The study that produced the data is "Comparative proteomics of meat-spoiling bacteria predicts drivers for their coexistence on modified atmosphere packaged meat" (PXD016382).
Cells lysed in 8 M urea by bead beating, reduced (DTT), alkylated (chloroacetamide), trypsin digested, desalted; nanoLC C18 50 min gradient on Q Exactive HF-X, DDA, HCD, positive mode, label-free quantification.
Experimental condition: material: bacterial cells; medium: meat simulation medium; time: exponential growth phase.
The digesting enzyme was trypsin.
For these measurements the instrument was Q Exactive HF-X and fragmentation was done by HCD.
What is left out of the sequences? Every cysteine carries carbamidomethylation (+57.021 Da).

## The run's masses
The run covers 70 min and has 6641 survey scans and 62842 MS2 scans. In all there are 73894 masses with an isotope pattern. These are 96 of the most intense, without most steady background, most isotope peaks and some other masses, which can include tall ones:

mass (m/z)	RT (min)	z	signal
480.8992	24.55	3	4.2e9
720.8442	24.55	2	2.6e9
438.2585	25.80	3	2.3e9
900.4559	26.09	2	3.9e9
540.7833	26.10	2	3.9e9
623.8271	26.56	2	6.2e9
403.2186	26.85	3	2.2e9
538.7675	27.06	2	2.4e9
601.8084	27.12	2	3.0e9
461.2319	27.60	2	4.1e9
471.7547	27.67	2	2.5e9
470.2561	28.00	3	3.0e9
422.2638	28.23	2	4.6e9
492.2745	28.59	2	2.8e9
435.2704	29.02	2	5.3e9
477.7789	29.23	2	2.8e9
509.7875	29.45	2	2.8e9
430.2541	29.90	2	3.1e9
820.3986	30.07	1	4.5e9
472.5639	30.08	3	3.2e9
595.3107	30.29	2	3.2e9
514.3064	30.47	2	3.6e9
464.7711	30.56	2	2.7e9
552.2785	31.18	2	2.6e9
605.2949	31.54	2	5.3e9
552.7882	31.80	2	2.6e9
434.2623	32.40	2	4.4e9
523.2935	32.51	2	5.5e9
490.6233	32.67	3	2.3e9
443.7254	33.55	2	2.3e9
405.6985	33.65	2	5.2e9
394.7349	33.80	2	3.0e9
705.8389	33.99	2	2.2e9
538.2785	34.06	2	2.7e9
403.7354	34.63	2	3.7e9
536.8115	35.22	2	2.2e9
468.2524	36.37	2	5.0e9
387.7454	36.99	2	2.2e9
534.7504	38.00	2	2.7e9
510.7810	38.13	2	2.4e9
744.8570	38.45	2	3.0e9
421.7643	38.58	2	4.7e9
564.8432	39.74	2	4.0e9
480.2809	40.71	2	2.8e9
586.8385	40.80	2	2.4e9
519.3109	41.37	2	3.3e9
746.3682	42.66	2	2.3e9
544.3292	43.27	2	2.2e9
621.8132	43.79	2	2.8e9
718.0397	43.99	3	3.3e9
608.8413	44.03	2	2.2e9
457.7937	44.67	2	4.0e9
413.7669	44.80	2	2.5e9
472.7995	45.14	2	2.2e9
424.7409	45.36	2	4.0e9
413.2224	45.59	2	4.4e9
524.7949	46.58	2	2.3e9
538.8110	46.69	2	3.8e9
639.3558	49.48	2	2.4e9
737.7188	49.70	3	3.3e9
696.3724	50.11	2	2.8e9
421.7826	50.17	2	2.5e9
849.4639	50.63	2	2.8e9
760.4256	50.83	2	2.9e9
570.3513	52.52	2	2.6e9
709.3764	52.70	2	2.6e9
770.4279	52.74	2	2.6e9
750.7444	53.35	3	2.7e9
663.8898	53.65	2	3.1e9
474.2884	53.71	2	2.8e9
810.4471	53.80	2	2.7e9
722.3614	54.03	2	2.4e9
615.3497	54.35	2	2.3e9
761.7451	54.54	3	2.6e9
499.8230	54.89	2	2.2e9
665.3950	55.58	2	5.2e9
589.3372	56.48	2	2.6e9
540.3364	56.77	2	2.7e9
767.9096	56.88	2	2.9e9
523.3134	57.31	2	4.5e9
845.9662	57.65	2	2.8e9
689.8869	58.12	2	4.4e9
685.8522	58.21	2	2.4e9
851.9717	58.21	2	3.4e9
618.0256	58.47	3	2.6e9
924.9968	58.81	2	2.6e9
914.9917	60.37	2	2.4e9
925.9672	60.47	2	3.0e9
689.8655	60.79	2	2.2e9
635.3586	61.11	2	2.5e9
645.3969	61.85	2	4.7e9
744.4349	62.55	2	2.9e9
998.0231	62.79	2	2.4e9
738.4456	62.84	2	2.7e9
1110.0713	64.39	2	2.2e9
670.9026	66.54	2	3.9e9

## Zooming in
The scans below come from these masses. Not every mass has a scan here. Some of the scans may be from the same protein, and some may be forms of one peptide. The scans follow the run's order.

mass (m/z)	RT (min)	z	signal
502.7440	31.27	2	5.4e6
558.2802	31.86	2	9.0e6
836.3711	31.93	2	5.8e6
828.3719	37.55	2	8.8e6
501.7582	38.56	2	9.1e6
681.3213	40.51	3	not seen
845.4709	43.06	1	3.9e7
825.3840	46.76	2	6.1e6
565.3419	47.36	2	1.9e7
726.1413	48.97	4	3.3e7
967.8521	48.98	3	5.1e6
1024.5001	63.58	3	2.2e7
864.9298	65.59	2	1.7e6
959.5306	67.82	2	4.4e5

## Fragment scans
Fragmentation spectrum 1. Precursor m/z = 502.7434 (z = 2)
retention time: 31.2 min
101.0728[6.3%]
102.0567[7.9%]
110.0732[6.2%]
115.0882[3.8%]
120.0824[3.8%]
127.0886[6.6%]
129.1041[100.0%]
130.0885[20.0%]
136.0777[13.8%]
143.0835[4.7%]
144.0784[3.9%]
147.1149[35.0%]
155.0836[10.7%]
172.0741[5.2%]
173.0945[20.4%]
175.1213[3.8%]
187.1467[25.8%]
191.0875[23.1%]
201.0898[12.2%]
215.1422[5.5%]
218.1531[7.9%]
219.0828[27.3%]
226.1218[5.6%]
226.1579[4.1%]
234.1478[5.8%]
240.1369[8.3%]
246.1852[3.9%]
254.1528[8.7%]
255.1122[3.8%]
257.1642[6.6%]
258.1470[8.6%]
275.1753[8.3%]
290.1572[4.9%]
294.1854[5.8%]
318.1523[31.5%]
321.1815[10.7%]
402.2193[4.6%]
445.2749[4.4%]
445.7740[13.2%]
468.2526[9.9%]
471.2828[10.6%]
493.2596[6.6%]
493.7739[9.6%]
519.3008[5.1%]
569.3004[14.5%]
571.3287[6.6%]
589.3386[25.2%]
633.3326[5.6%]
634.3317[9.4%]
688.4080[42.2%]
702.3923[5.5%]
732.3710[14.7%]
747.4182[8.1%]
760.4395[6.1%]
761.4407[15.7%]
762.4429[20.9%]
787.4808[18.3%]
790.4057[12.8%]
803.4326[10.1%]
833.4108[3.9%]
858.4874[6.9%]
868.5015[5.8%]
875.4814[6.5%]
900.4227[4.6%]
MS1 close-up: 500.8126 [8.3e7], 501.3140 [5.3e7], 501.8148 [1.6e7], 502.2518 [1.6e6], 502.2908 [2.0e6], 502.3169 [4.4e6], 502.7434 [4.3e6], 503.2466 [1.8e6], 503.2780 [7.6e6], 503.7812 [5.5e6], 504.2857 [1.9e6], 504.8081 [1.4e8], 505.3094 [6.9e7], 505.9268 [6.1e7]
Leading candidate: NGTYTFSSK (confidence 99%)
Source protein: DUF956 family protein (RAK27_14630, A0AAW9K5N5)
Ions assigned: 129.1041 is y1-H2O | 147.1149 is y1 | 130.0885 is y1-NH3 | 732.3710 is y6 | 569.3004 is y5 | 136.0777 is immonium Y | 321.1815 is y3 | 468.2526 is y4 | 234.1478 is y2 | 172.0741 is b2 | 144.0784 is a2 | 833.4108 is y7 | 255.1122 is b3-H2O | 120.0824 is immonium F

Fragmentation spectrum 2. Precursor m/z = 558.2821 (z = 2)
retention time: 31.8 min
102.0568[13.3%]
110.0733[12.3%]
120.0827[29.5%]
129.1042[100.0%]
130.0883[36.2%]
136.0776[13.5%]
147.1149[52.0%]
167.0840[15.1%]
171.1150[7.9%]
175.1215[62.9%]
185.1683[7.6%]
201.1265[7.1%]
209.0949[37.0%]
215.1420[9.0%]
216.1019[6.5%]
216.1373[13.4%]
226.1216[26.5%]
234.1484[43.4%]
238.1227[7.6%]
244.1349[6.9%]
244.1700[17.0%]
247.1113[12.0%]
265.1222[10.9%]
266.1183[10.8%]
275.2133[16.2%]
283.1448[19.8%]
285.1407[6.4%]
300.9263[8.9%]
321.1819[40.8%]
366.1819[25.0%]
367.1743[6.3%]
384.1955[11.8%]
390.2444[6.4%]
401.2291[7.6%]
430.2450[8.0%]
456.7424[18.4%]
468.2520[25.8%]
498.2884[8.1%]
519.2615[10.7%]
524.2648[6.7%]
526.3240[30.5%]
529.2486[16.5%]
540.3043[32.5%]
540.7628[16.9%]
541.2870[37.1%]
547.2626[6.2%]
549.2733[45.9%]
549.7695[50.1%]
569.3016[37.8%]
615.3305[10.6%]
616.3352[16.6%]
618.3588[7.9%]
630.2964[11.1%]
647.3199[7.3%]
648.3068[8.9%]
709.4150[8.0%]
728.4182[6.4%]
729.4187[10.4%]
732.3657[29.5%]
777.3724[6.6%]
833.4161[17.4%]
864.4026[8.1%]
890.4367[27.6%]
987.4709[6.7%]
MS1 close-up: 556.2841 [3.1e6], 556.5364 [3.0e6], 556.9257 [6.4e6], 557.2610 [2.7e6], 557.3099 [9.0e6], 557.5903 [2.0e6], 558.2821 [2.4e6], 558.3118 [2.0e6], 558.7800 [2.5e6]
Against scan 1, this peptide measures about 111.08 Da heavier. Recurring here: that scan's y1, y2, y3, y4, y5, y6 and y7. Shifted by that mass: scan 1's b2 to 283.1448 (b3 here).
Leading candidate: KN(-17.03)GTYTFSSK (confidence 75%)
Source protein: DUF956 family protein (RAK27_14630, A0AAW9K5N5), if the peptide is right
Ions assigned: 129.1042 is y1-H2O | 147.1149 is y1 | 549.7695 is precursor-NH3^2 | 549.2733 is precursor-H2O^2 | 234.1484 is y2 | 321.1819 is y3 | 569.3016 is y5 | 209.0949 is b2-NH3 | 130.0883 is y1-NH3 | 120.0827 is immonium F | 732.3657 is y6 | 890.4367 is y8 | 226.1216 is b2 | 468.2520 is y4 | 366.1819 is b4-H2O | 283.1448 is b3 | 833.4161 is y7 | 529.2486 is b5-H2O | 136.0776 is immonium Y | 216.1373 is y2-H2O | 247.1113 is int(TY-H2O) | 384.1955 is b4 | 630.2964 is b6-H2O | 265.1222 is int(TY) | 266.1183 is b3-NH3 | 519.2615 is a5 | 648.3068 is b6 | 864.4026 is b8-H2O | 777.3724 is b7-H2O | 547.2626 is b5

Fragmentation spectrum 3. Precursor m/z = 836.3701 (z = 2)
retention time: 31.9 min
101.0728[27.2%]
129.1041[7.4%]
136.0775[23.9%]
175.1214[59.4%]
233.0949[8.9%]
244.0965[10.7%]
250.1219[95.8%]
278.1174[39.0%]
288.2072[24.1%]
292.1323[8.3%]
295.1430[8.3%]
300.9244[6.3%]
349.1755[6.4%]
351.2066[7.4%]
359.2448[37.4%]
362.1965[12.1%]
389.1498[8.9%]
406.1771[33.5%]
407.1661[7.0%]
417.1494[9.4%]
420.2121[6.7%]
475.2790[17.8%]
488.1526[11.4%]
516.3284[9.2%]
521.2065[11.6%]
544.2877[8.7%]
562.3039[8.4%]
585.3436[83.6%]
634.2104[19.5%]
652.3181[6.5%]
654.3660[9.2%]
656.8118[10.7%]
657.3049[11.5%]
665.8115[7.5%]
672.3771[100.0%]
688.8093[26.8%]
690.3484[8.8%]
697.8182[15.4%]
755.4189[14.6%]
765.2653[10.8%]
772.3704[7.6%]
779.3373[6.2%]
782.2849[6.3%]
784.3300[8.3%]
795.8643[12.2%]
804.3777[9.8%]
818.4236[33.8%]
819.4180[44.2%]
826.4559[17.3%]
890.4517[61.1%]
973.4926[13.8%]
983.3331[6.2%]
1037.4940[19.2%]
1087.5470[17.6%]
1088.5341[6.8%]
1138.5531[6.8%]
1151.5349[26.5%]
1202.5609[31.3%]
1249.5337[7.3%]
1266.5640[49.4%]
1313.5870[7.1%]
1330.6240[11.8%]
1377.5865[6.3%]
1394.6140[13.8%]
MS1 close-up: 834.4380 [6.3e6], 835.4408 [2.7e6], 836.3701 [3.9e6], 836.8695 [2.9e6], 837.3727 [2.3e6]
Leading candidate: NYQDNM(+15.99)AM(+15.99)SPEAIR (confidence 99%)
Source protein: Putative host cell surface-exposed lipoprotein Ltp-like HTH region domain-containing protein (CKN69_11870, A0A7Z8G3E2)
Ions assigned: 672.3771 is y6 | 250.1219 is a2 | 585.3436 is y5 | 890.4517 is y8 | 175.1214 is y1 | 1266.5640 is y11 | 819.4180 is y7 | 278.1174 is b2 | 359.2448 is y3 | 406.1771 is b3 | 1202.5609 is y11-CH4SO | 101.0728 is immonium Q | 688.8093 is y12-H2O^2 | 1151.5349 is y10 | 288.2072 is y2 | 136.0775 is immonium Y | 1037.4940 is y9 | 826.4559 is y8-CH4SO | 697.8182 is y12^2 | 755.4189 is y7-CH4SO | 973.4926 is y9-CH4SO | 1394.6140 is y12 | 1330.6240 is y12-CH4SO | 521.2065 is b4 | 765.2653 is b6-NH3 | 244.0965 is int(QD) | 654.3660 is y6-H2O | 389.1498 is b3-NH3 | 292.1323 is int(YQ) | 665.8115 is y12-CH4SO^2 | 1249.5337 is y11-NH3 | 1377.5865 is y12-NH3 | 782.2849 is b6 | 983.3331 is b8-NH3

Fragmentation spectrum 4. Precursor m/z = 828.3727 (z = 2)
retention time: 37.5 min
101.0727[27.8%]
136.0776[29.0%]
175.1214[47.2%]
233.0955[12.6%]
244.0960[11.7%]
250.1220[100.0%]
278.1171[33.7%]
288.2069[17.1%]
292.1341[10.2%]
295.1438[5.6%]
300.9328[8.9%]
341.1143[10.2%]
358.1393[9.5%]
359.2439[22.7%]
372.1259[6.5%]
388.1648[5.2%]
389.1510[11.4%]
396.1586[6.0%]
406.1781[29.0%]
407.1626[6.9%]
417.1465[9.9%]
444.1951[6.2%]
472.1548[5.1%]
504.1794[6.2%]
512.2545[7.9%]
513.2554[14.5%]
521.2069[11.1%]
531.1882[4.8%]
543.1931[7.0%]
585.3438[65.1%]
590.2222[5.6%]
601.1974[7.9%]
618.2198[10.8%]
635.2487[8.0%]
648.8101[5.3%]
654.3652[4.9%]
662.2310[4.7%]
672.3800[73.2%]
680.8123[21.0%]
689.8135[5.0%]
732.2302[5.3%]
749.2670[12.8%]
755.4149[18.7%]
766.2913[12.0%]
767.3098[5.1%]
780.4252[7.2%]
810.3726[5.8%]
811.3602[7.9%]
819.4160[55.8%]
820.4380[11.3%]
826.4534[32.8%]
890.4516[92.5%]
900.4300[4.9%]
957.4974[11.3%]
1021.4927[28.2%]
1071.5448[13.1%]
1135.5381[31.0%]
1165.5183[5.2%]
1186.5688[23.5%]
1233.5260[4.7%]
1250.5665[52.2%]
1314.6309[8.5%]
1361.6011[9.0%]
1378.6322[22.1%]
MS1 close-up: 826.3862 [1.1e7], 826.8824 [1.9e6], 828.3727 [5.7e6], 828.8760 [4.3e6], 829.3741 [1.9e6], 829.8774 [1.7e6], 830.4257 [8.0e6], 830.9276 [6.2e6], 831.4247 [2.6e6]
Relative to scan 3, the neutral mass is about 15.99 Da lighter. Recurring here: scan 3's b4, y1, y2, y3, y5, y6, y7 and y8. Shifted by that mass: scan 3's b6 to 766.2913, y9 to 1021.4927, y10 to 1135.5381, y11 to 1250.5665, y12 to 1378.6322.
Leading candidate: NYQDNMAM(+15.99)SPEAIR (confidence 99%)
Source protein: Putative host cell surface-exposed lipoprotein Ltp-like HTH region domain-containing protein (CKN69_11870, A0A7Z8G3E2)
Ions assigned: 250.1220 is a2 | 890.4516 is y8 | 672.3800 is y6 | 585.3438 is y5 | 819.4160 is y7 | 1250.5665 is y11 | 175.1214 is y1 | 278.1171 is b2 | 826.4534 is y8-CH4SO | 1135.5381 is y10 | 136.0776 is immonium Y | 406.1781 is b3 | 1021.4927 is y9 | 101.0727 is immonium Q | 1186.5688 is y11-CH4SO | 359.2439 is y3 | 1378.6322 is y12 | 680.8123 is y12-H2O^2 | 755.4149 is y7-CH4SO | 288.2069 is y2 | 1071.5448 is y10-CH4SO | 749.2670 is b6-NH3 | 766.2913 is b6 | 244.0960 is int(QD) | 389.1510 is b3-NH3 | 957.4974 is y9-CH4SO | 521.2069 is b4 | 618.2198 is b5-NH3 | 292.1341 is int(YQ) | 358.1393 is int(QDN) | 1361.6011 is y12-NH3 | 1314.6309 is y12-CH4SO | 635.2487 is b5 | 407.1626 is int(YQD) | 504.1794 is b4-NH3 | 388.1648 is b3-H2O | 689.8135 is y12^2 | 654.3652 is y6-H2O

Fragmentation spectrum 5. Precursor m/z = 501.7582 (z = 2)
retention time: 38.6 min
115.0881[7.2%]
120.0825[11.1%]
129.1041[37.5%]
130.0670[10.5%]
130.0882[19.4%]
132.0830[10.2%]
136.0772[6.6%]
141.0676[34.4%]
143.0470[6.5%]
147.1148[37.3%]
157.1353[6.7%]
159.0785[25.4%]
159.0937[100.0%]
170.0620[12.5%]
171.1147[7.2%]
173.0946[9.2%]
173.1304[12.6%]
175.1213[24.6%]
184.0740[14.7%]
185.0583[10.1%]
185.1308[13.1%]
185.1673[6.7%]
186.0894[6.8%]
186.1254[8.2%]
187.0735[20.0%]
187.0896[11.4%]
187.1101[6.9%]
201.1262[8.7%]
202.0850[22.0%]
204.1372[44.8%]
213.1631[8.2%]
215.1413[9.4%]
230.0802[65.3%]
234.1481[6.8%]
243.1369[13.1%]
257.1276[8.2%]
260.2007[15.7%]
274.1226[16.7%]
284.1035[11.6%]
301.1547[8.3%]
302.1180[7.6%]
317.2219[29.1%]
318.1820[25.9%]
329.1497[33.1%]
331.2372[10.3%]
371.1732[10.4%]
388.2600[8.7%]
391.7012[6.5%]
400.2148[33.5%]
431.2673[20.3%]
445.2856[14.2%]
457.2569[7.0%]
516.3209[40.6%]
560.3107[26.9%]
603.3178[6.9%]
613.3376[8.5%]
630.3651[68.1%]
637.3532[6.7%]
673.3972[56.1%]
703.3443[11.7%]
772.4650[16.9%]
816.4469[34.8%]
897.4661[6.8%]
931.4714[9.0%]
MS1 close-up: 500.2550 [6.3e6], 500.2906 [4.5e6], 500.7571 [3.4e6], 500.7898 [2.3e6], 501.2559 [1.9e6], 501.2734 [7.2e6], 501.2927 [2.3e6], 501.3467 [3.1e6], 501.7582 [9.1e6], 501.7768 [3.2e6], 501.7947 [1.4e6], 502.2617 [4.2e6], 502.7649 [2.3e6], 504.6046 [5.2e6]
Leading candidate: ADWNANALK (confidence 90%)
Source protein: Putative host cell surface-exposed lipoprotein Ltp-like HTH region domain-containing protein (CKN69_11870, A0A7Z8G3E2)
Ions assigned: 159.0937 is immonium W | 630.3651 is y6 | 516.3209 is y5 | 129.1041 is y1-H2O | 147.1148 is y1 | 816.4469 is y7 | 400.2148 is y7-NH3^2 | 159.0785 is a2 | 187.0735 is b2 | 130.0882 is y1-NH3 | 260.2007 is y2 | 445.2856 is y4 | 371.1732 is int(NANA) | 331.2372 is y3 | 931.4714 is y8 | 613.3376 is y6-NH3 | 257.1276 is int(ANA)
Likely also present: NDVLEINGK [z=2] - 204.1372 is y2 | 230.0802 is b2 | 318.1820 is y3 | 329.1497 is b3 | 431.2673 is y4 | 560.3107 is y5 | 673.3972 is y6 | 772.4650 is y7

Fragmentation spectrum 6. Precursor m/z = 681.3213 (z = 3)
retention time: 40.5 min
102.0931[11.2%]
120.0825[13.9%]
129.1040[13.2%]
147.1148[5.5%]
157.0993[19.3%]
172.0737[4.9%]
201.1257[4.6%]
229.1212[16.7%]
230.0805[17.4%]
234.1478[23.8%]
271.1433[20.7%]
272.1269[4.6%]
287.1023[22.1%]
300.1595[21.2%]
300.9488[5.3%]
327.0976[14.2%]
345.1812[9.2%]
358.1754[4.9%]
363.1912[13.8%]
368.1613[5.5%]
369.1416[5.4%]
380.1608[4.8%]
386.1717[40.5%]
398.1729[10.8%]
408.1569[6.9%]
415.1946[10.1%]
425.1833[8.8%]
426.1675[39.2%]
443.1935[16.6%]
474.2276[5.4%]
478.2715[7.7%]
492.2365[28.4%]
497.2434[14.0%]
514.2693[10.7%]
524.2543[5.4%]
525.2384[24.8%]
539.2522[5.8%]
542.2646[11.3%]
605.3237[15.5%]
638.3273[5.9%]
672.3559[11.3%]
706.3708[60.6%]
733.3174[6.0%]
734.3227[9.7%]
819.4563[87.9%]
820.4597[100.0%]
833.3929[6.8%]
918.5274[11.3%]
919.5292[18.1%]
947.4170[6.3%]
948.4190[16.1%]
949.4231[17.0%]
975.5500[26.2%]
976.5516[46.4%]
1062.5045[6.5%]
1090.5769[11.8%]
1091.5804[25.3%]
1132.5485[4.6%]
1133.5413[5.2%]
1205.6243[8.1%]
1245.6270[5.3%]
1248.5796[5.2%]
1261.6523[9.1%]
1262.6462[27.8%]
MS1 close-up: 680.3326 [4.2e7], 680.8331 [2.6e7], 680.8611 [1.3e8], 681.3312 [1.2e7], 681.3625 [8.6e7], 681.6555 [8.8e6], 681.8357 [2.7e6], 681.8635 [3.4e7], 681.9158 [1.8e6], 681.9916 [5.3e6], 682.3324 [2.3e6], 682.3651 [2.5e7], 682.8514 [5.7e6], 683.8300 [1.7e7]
Leading candidate: unknown

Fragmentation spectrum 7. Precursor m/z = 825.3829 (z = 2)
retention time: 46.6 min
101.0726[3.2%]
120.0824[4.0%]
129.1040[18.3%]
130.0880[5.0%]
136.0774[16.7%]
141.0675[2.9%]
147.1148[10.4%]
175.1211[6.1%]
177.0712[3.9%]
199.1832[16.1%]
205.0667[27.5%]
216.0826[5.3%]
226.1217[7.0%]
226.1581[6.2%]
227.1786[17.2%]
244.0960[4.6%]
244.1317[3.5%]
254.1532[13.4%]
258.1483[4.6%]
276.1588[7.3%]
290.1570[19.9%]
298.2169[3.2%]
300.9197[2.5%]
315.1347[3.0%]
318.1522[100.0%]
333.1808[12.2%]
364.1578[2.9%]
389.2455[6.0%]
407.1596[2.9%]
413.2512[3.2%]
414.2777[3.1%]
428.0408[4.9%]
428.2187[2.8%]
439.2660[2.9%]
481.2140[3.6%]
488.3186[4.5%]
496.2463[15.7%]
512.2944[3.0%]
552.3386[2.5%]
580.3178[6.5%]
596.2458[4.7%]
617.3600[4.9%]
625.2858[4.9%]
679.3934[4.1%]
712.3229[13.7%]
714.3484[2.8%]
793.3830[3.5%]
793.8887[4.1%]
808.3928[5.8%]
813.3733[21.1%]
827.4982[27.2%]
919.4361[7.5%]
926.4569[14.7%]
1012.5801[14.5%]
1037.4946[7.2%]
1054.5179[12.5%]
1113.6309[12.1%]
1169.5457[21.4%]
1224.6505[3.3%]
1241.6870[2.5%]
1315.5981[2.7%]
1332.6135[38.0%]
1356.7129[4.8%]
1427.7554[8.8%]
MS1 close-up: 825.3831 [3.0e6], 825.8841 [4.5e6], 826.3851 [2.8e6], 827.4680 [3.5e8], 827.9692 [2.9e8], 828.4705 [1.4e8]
Leading candidate: M(+15.99)GIYDQLTSEYGEK (confidence 99%)
Source protein: Putative host cell surface-exposed lipoprotein Ltp-like HTH region domain-containing protein (CKN69_11870, A0A7Z8G3E2)
Ions assigned: 318.1522 is b3 | 1332.6135 is y11 | 205.0667 is b2 | 1169.5457 is y10 | 813.3733 is y7 | 290.1570 is a3 | 129.1040 is y1-H2O | 136.0774 is immonium Y | 496.2463 is y4 | 926.4569 is y8 | 712.3229 is y6 | 254.1532 is b3-CH4SO | 1054.5179 is y9 | 333.1808 is y3 | 147.1148 is y1 | 276.1588 is y2 | 1037.4946 is y9-NH3 | 130.0880 is y1-NH3 | 625.2858 is y5 | 596.2458 is b5 | 244.0960 is int(DQ) | 258.1483 is y2-H2O | 793.8887 is precursor-CH4SO^2 isotope | 177.0712 is a2 | 481.2140 is b4 | 793.3830 is precursor-CH4SO^2 | 101.0726 is immonium Q | 407.1596 is int(YDQ) | 141.0675 is b2-CH4SO | 714.3484 is y12-H2O^2

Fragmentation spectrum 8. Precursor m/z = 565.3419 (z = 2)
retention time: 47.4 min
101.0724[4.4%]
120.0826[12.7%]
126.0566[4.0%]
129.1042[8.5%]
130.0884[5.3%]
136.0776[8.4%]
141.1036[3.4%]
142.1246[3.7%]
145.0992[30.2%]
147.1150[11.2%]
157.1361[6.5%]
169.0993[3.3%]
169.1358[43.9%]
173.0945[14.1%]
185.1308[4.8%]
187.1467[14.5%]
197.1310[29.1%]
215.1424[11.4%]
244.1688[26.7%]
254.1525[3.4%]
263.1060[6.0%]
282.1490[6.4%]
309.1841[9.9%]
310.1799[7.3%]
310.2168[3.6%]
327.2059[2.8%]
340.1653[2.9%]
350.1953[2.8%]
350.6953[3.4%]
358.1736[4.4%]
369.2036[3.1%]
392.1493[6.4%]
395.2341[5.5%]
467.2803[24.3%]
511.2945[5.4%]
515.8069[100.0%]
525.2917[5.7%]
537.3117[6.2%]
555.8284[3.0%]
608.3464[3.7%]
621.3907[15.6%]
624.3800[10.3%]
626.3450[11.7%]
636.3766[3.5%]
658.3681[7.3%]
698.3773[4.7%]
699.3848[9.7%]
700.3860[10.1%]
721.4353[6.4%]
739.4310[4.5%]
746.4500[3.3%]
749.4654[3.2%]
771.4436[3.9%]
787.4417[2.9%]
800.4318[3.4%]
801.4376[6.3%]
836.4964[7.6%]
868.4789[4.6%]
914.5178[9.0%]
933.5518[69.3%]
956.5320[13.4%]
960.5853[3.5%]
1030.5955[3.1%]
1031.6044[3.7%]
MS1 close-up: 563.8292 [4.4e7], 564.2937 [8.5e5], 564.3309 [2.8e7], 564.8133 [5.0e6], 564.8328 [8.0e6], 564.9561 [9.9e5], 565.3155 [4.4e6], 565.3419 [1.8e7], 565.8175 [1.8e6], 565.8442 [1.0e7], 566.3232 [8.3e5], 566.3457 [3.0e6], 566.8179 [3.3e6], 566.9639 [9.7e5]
Leading candidate: VPPSLVNIYK (confidence 99%)
Source protein: Uracil-DNA glycosylase (ung, A0AAW9JPT5)
Ions assigned: 515.8069 is y9^2 | 933.5518 is y8 | 169.1358 is a2 | 197.1310 is b2 | 467.2803 is y8^2 | 147.1150 is y1 | 624.3800 is int(PSLVNI) | 129.1042 is y1-H2O | 136.0776 is immonium Y | 836.4964 is y7 | 310.1799 is y2 | 282.1490 is int(PPS) | 537.3117 is y4 | 395.2341 is int(PPSL) | 511.2945 is int(PSLVN) | 130.0884 is y1-NH3 | 608.3464 is int(PPSLVN) | 636.3766 is y5 | 749.4654 is y6 | 327.2059 is int(LVN)

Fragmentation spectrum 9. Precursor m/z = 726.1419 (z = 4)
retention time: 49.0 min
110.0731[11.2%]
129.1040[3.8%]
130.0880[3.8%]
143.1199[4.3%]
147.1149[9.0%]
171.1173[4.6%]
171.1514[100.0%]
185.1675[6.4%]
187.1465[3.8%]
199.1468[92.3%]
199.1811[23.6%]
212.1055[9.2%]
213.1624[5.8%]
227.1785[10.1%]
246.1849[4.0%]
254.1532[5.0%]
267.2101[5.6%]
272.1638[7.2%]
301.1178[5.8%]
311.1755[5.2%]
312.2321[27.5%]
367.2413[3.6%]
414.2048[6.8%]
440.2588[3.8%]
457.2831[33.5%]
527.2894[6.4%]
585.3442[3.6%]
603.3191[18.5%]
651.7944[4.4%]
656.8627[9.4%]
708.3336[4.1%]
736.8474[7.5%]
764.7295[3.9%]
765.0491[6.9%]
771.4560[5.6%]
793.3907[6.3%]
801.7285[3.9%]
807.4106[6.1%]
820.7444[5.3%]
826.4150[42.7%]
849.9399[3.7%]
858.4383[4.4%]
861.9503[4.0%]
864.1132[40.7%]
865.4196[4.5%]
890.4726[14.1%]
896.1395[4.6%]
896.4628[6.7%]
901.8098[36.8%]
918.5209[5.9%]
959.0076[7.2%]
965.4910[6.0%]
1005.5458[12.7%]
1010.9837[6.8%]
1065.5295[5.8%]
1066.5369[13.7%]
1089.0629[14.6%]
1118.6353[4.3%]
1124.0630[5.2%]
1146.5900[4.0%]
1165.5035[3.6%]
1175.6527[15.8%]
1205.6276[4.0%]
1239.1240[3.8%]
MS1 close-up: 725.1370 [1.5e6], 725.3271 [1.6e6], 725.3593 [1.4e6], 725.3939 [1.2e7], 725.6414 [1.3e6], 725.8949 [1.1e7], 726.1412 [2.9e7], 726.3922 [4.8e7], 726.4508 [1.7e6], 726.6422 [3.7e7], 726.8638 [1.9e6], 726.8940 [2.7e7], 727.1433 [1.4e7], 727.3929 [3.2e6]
Leading candidate: VVILGQDPYHGPNQAHGLSFSVQPNVK (confidence 99%)
Source protein: Uracil-DNA glycosylase (ung, A0AAW9JPT5)
Ions assigned: 171.1514 is a2 | 199.1468 is b2 | 826.4150 is y23^3 | 864.1132 is y24^3 | 901.8098 is y25^3 | 457.2831 is y4 | 312.2321 is b3 | 199.1811 is int(IL-CO) | 1175.6527 is y11 | 1089.0629 is y20^2 | 890.4726 is y17^2 | 1005.5458 is y9 | 110.0731 is immonium H | 227.1785 is int(IL) | 656.8627 is y12^2 | 212.1055 is int(PN) | 147.1149 is y1 | 959.0076 is y18^2 | 414.2048 is int(LGQD) | 185.1675 is int(VI-CO) | 807.4106 is y22^3 | 918.5209 is y8 | 213.1624 is int(VI) | 301.1178 is int(GQD) | 311.1755 is int(PNV) | 1118.6353 is y10 | 246.1849 is y2 | 130.0880 is y1-NH3 | 440.2588 is y4-NH3 | 129.1040 is y1-H2O | 1239.1240 is y23^2 | 585.3442 is y5

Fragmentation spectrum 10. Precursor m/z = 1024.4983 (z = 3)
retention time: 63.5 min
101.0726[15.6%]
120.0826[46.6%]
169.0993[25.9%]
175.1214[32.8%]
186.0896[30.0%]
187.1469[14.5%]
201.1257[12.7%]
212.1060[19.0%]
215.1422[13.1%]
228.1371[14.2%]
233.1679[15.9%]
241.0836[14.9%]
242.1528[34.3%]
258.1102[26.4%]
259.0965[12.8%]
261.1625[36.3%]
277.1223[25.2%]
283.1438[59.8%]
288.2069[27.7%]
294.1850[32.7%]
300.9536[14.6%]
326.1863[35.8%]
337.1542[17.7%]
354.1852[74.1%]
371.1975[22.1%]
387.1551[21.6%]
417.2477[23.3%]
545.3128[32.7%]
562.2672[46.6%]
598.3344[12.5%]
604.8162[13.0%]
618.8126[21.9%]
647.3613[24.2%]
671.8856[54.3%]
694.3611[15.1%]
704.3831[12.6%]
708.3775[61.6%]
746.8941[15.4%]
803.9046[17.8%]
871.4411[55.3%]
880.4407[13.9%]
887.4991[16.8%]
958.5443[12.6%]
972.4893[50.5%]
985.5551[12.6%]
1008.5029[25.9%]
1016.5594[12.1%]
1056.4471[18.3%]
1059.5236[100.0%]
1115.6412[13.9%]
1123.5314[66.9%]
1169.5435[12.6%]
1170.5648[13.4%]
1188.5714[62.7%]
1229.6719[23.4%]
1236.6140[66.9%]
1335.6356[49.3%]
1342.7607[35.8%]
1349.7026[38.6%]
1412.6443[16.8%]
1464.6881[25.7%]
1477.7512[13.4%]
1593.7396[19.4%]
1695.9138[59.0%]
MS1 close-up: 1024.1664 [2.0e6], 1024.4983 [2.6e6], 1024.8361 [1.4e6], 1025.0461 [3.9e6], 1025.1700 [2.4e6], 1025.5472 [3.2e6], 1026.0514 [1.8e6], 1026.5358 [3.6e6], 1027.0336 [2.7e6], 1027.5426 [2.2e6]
Leading candidate: TIIHNDWQDILQEEFESTYYQELR with an M+1 precursor (confidence 99%)
Source protein: Uracil-DNA glycosylase (ung, A0AAW9JPT5)
Ions assigned: 1059.5236 is y8 | 1123.5314 is b9 | 1236.6140 is b10 | 1188.5714 is y9 | 708.3775 is y5 | 871.4411 is y6 | 972.4893 is y7 | 1335.6356 is y10 | 120.0826 is immonium F | 562.2672 is b9^2 | 1349.7026 is b11 | 242.1528 is int(LQ) | 175.1214 is y1 | 545.3128 is y4 | 288.2069 is y2 | 258.1102 is int(QE) | 1008.5029 is b8 | 1464.6881 is y11 | 277.1223 is int(EF) | 417.2477 is y3 | 371.1975 is int(LQE) | 618.8126 is b10^2 | 387.1551 is int(QEE) | 1593.7396 is y12 | 803.9046 is b13^2 | 101.0726 is immonium Q | 694.3611 is b6 | 241.0836 is int(EE-H2O) | 187.1469 is a2 | 880.4407 is b7 | 1170.5648 is y9-H2O | 1477.7512 is b12 | 215.1422 is b2 | 259.0965 is int(EE)

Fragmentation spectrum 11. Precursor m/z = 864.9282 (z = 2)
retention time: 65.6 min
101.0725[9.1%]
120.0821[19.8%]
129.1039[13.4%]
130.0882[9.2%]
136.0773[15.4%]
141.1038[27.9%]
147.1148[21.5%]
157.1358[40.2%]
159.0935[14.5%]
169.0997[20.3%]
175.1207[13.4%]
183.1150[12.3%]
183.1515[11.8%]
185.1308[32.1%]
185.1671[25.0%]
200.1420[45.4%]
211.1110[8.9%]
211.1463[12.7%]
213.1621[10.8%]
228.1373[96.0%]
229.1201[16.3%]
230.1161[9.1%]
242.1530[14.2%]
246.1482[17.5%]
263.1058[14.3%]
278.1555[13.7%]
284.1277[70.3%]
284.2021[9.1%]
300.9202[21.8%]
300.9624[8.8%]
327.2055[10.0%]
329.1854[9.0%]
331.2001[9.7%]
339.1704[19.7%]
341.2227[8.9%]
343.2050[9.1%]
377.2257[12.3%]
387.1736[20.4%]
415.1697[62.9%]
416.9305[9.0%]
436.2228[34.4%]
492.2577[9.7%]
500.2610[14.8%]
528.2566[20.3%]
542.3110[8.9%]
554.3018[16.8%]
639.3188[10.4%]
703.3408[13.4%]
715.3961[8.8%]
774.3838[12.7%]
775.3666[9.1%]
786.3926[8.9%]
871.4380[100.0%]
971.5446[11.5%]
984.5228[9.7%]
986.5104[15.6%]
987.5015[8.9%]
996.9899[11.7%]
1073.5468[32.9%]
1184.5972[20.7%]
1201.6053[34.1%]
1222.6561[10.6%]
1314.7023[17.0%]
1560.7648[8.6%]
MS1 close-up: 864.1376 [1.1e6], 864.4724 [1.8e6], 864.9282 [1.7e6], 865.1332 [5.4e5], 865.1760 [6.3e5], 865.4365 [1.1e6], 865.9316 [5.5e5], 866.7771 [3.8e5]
Leading candidate: PADMIQSLSFFDVMK (confidence 99%)
Source protein: DUF956 family protein (RAK27_14630, A0AAW9K5N5)
Ions assigned: 284.1277 is b3 | 415.1697 is b4 | 1201.6053 is y10 | 1073.5468 is y9 | 141.1038 is a2 | 147.1148 is y1 | 1184.5972 is y10-NH3 | 387.1736 is a4 | 169.0997 is b2 | 528.2566 is b5 | 120.0821 is immonium F | 1314.7023 is y11 | 986.5104 is y8 | 500.2610 is a5 | 278.1555 is y2 | 129.1039 is y1-H2O | 377.2257 is y3 | 639.3188 is y5 | 492.2577 is y4 | 130.0882 is y1-NH3 | 101.0725 is immonium Q | 329.1854 is int(IQS) | 786.3926 is y6 | 1560.7648 is y13

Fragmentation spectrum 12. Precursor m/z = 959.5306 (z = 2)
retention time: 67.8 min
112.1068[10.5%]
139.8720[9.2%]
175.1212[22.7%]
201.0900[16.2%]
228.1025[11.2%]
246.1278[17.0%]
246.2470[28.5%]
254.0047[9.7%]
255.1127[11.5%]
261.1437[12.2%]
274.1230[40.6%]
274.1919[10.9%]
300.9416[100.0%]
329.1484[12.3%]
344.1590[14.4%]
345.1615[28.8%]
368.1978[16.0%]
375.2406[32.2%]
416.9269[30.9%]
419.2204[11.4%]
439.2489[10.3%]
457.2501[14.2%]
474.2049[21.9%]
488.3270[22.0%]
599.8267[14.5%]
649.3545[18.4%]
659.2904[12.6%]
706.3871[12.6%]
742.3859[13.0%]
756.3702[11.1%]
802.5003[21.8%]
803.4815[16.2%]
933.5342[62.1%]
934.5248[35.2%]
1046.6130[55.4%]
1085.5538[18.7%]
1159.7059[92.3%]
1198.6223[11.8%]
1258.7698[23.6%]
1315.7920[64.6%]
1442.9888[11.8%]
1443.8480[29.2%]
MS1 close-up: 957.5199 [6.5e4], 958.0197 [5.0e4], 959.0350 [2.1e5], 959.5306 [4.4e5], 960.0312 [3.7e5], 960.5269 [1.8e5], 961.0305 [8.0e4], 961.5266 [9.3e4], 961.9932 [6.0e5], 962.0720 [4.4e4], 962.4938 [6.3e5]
Leading candidate: SWAEQGVLLMNTVLTVR with an M+1 precursor (confidence 99%)
Source protein: Uracil-DNA glycosylase (ung, A0AAW9JPT5)
Ions assigned: 1159.7059 is y10 | 1315.7920 is y12 | 933.5342 is y8 | 1046.6130 is y9 | 274.1230 is b2 | 375.2406 is y3 | 1443.8480 is y13 | 345.1615 is b3 | 1258.7698 is y11 | 175.1212 is y1 | 488.3270 is y4 | 474.2049 is b4 | 246.1278 is a2 | 201.0900 is int(AE) | 659.2904 is b6 | 329.1484 is int(AEQ) | 274.1919 is y2

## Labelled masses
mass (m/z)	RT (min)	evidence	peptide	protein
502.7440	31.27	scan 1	NGTYTFSSK	DUF956 family protein (A0AAW9K5N5)
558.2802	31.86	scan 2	KN(-17.03)GTYTFSSK (uncertain)	DUF956 family protein (A0AAW9K5N5), if the peptide is right
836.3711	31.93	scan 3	NYQDNM(+15.99)AM(+15.99)SPEAIR	Putative host cell surface-exposed lipoprotein Ltp-like HTH region domain-containing protein (A0A7Z8G3E2)
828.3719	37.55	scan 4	NYQDNMAM(+15.99)SPEAIR	Putative host cell surface-exposed lipoprotein Ltp-like HTH region domain-containing protein (A0A7Z8G3E2)
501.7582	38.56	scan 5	ADWNANALK	Putative host cell surface-exposed lipoprotein Ltp-like HTH region domain-containing protein (A0A7Z8G3E2)
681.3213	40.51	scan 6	not assigned	-
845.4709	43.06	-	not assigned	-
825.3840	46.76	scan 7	M(+15.99)GIYDQLTSEYGEK	Putative host cell surface-exposed lipoprotein Ltp-like HTH region domain-containing protein (A0A7Z8G3E2)
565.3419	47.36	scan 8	VPPSLVNIYK	ung
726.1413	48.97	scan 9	VVILGQDPYHGPNQAHGLSFSVQPNVK	ung
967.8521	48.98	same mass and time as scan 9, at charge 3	VVILGQDPYHGPNQAHGLSFSVQPNVK	ung
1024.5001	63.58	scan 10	TIIHNDWQDILQEEFESTYYQELR with an M+1 precursor	ung
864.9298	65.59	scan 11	PADMIQSLSFFDVMK	DUF956 family protein (A0AAW9K5N5)
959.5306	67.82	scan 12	SWAEQGVLLMNTVLTVR with an M+1 precursor	ung

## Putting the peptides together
- Scans 1 and 11: 2 peptides of DUF956 family protein (RAK27_14630, A0AAW9K5N5). These scans cover residues 77-85 and 100-114 of its 126 residues. Scan 2 may belong here too.
- Scans 3, 4, 5 and 7: 3 peptides of Putative host cell surface-exposed lipoprotein Ltp-like HTH region domain-containing protein (CKN69_11870, A0A7Z8G3E2). These scans cover residues 112-125, 140-148 and 152-165 of its 190 residues.
- Scans 8, 9, 10 and 12: 4 peptides of Uracil-DNA glycosylase (ung, A0AAW9JPT5). These scans cover residues 3-26, 59-95 and 113-129 of its 226 residues.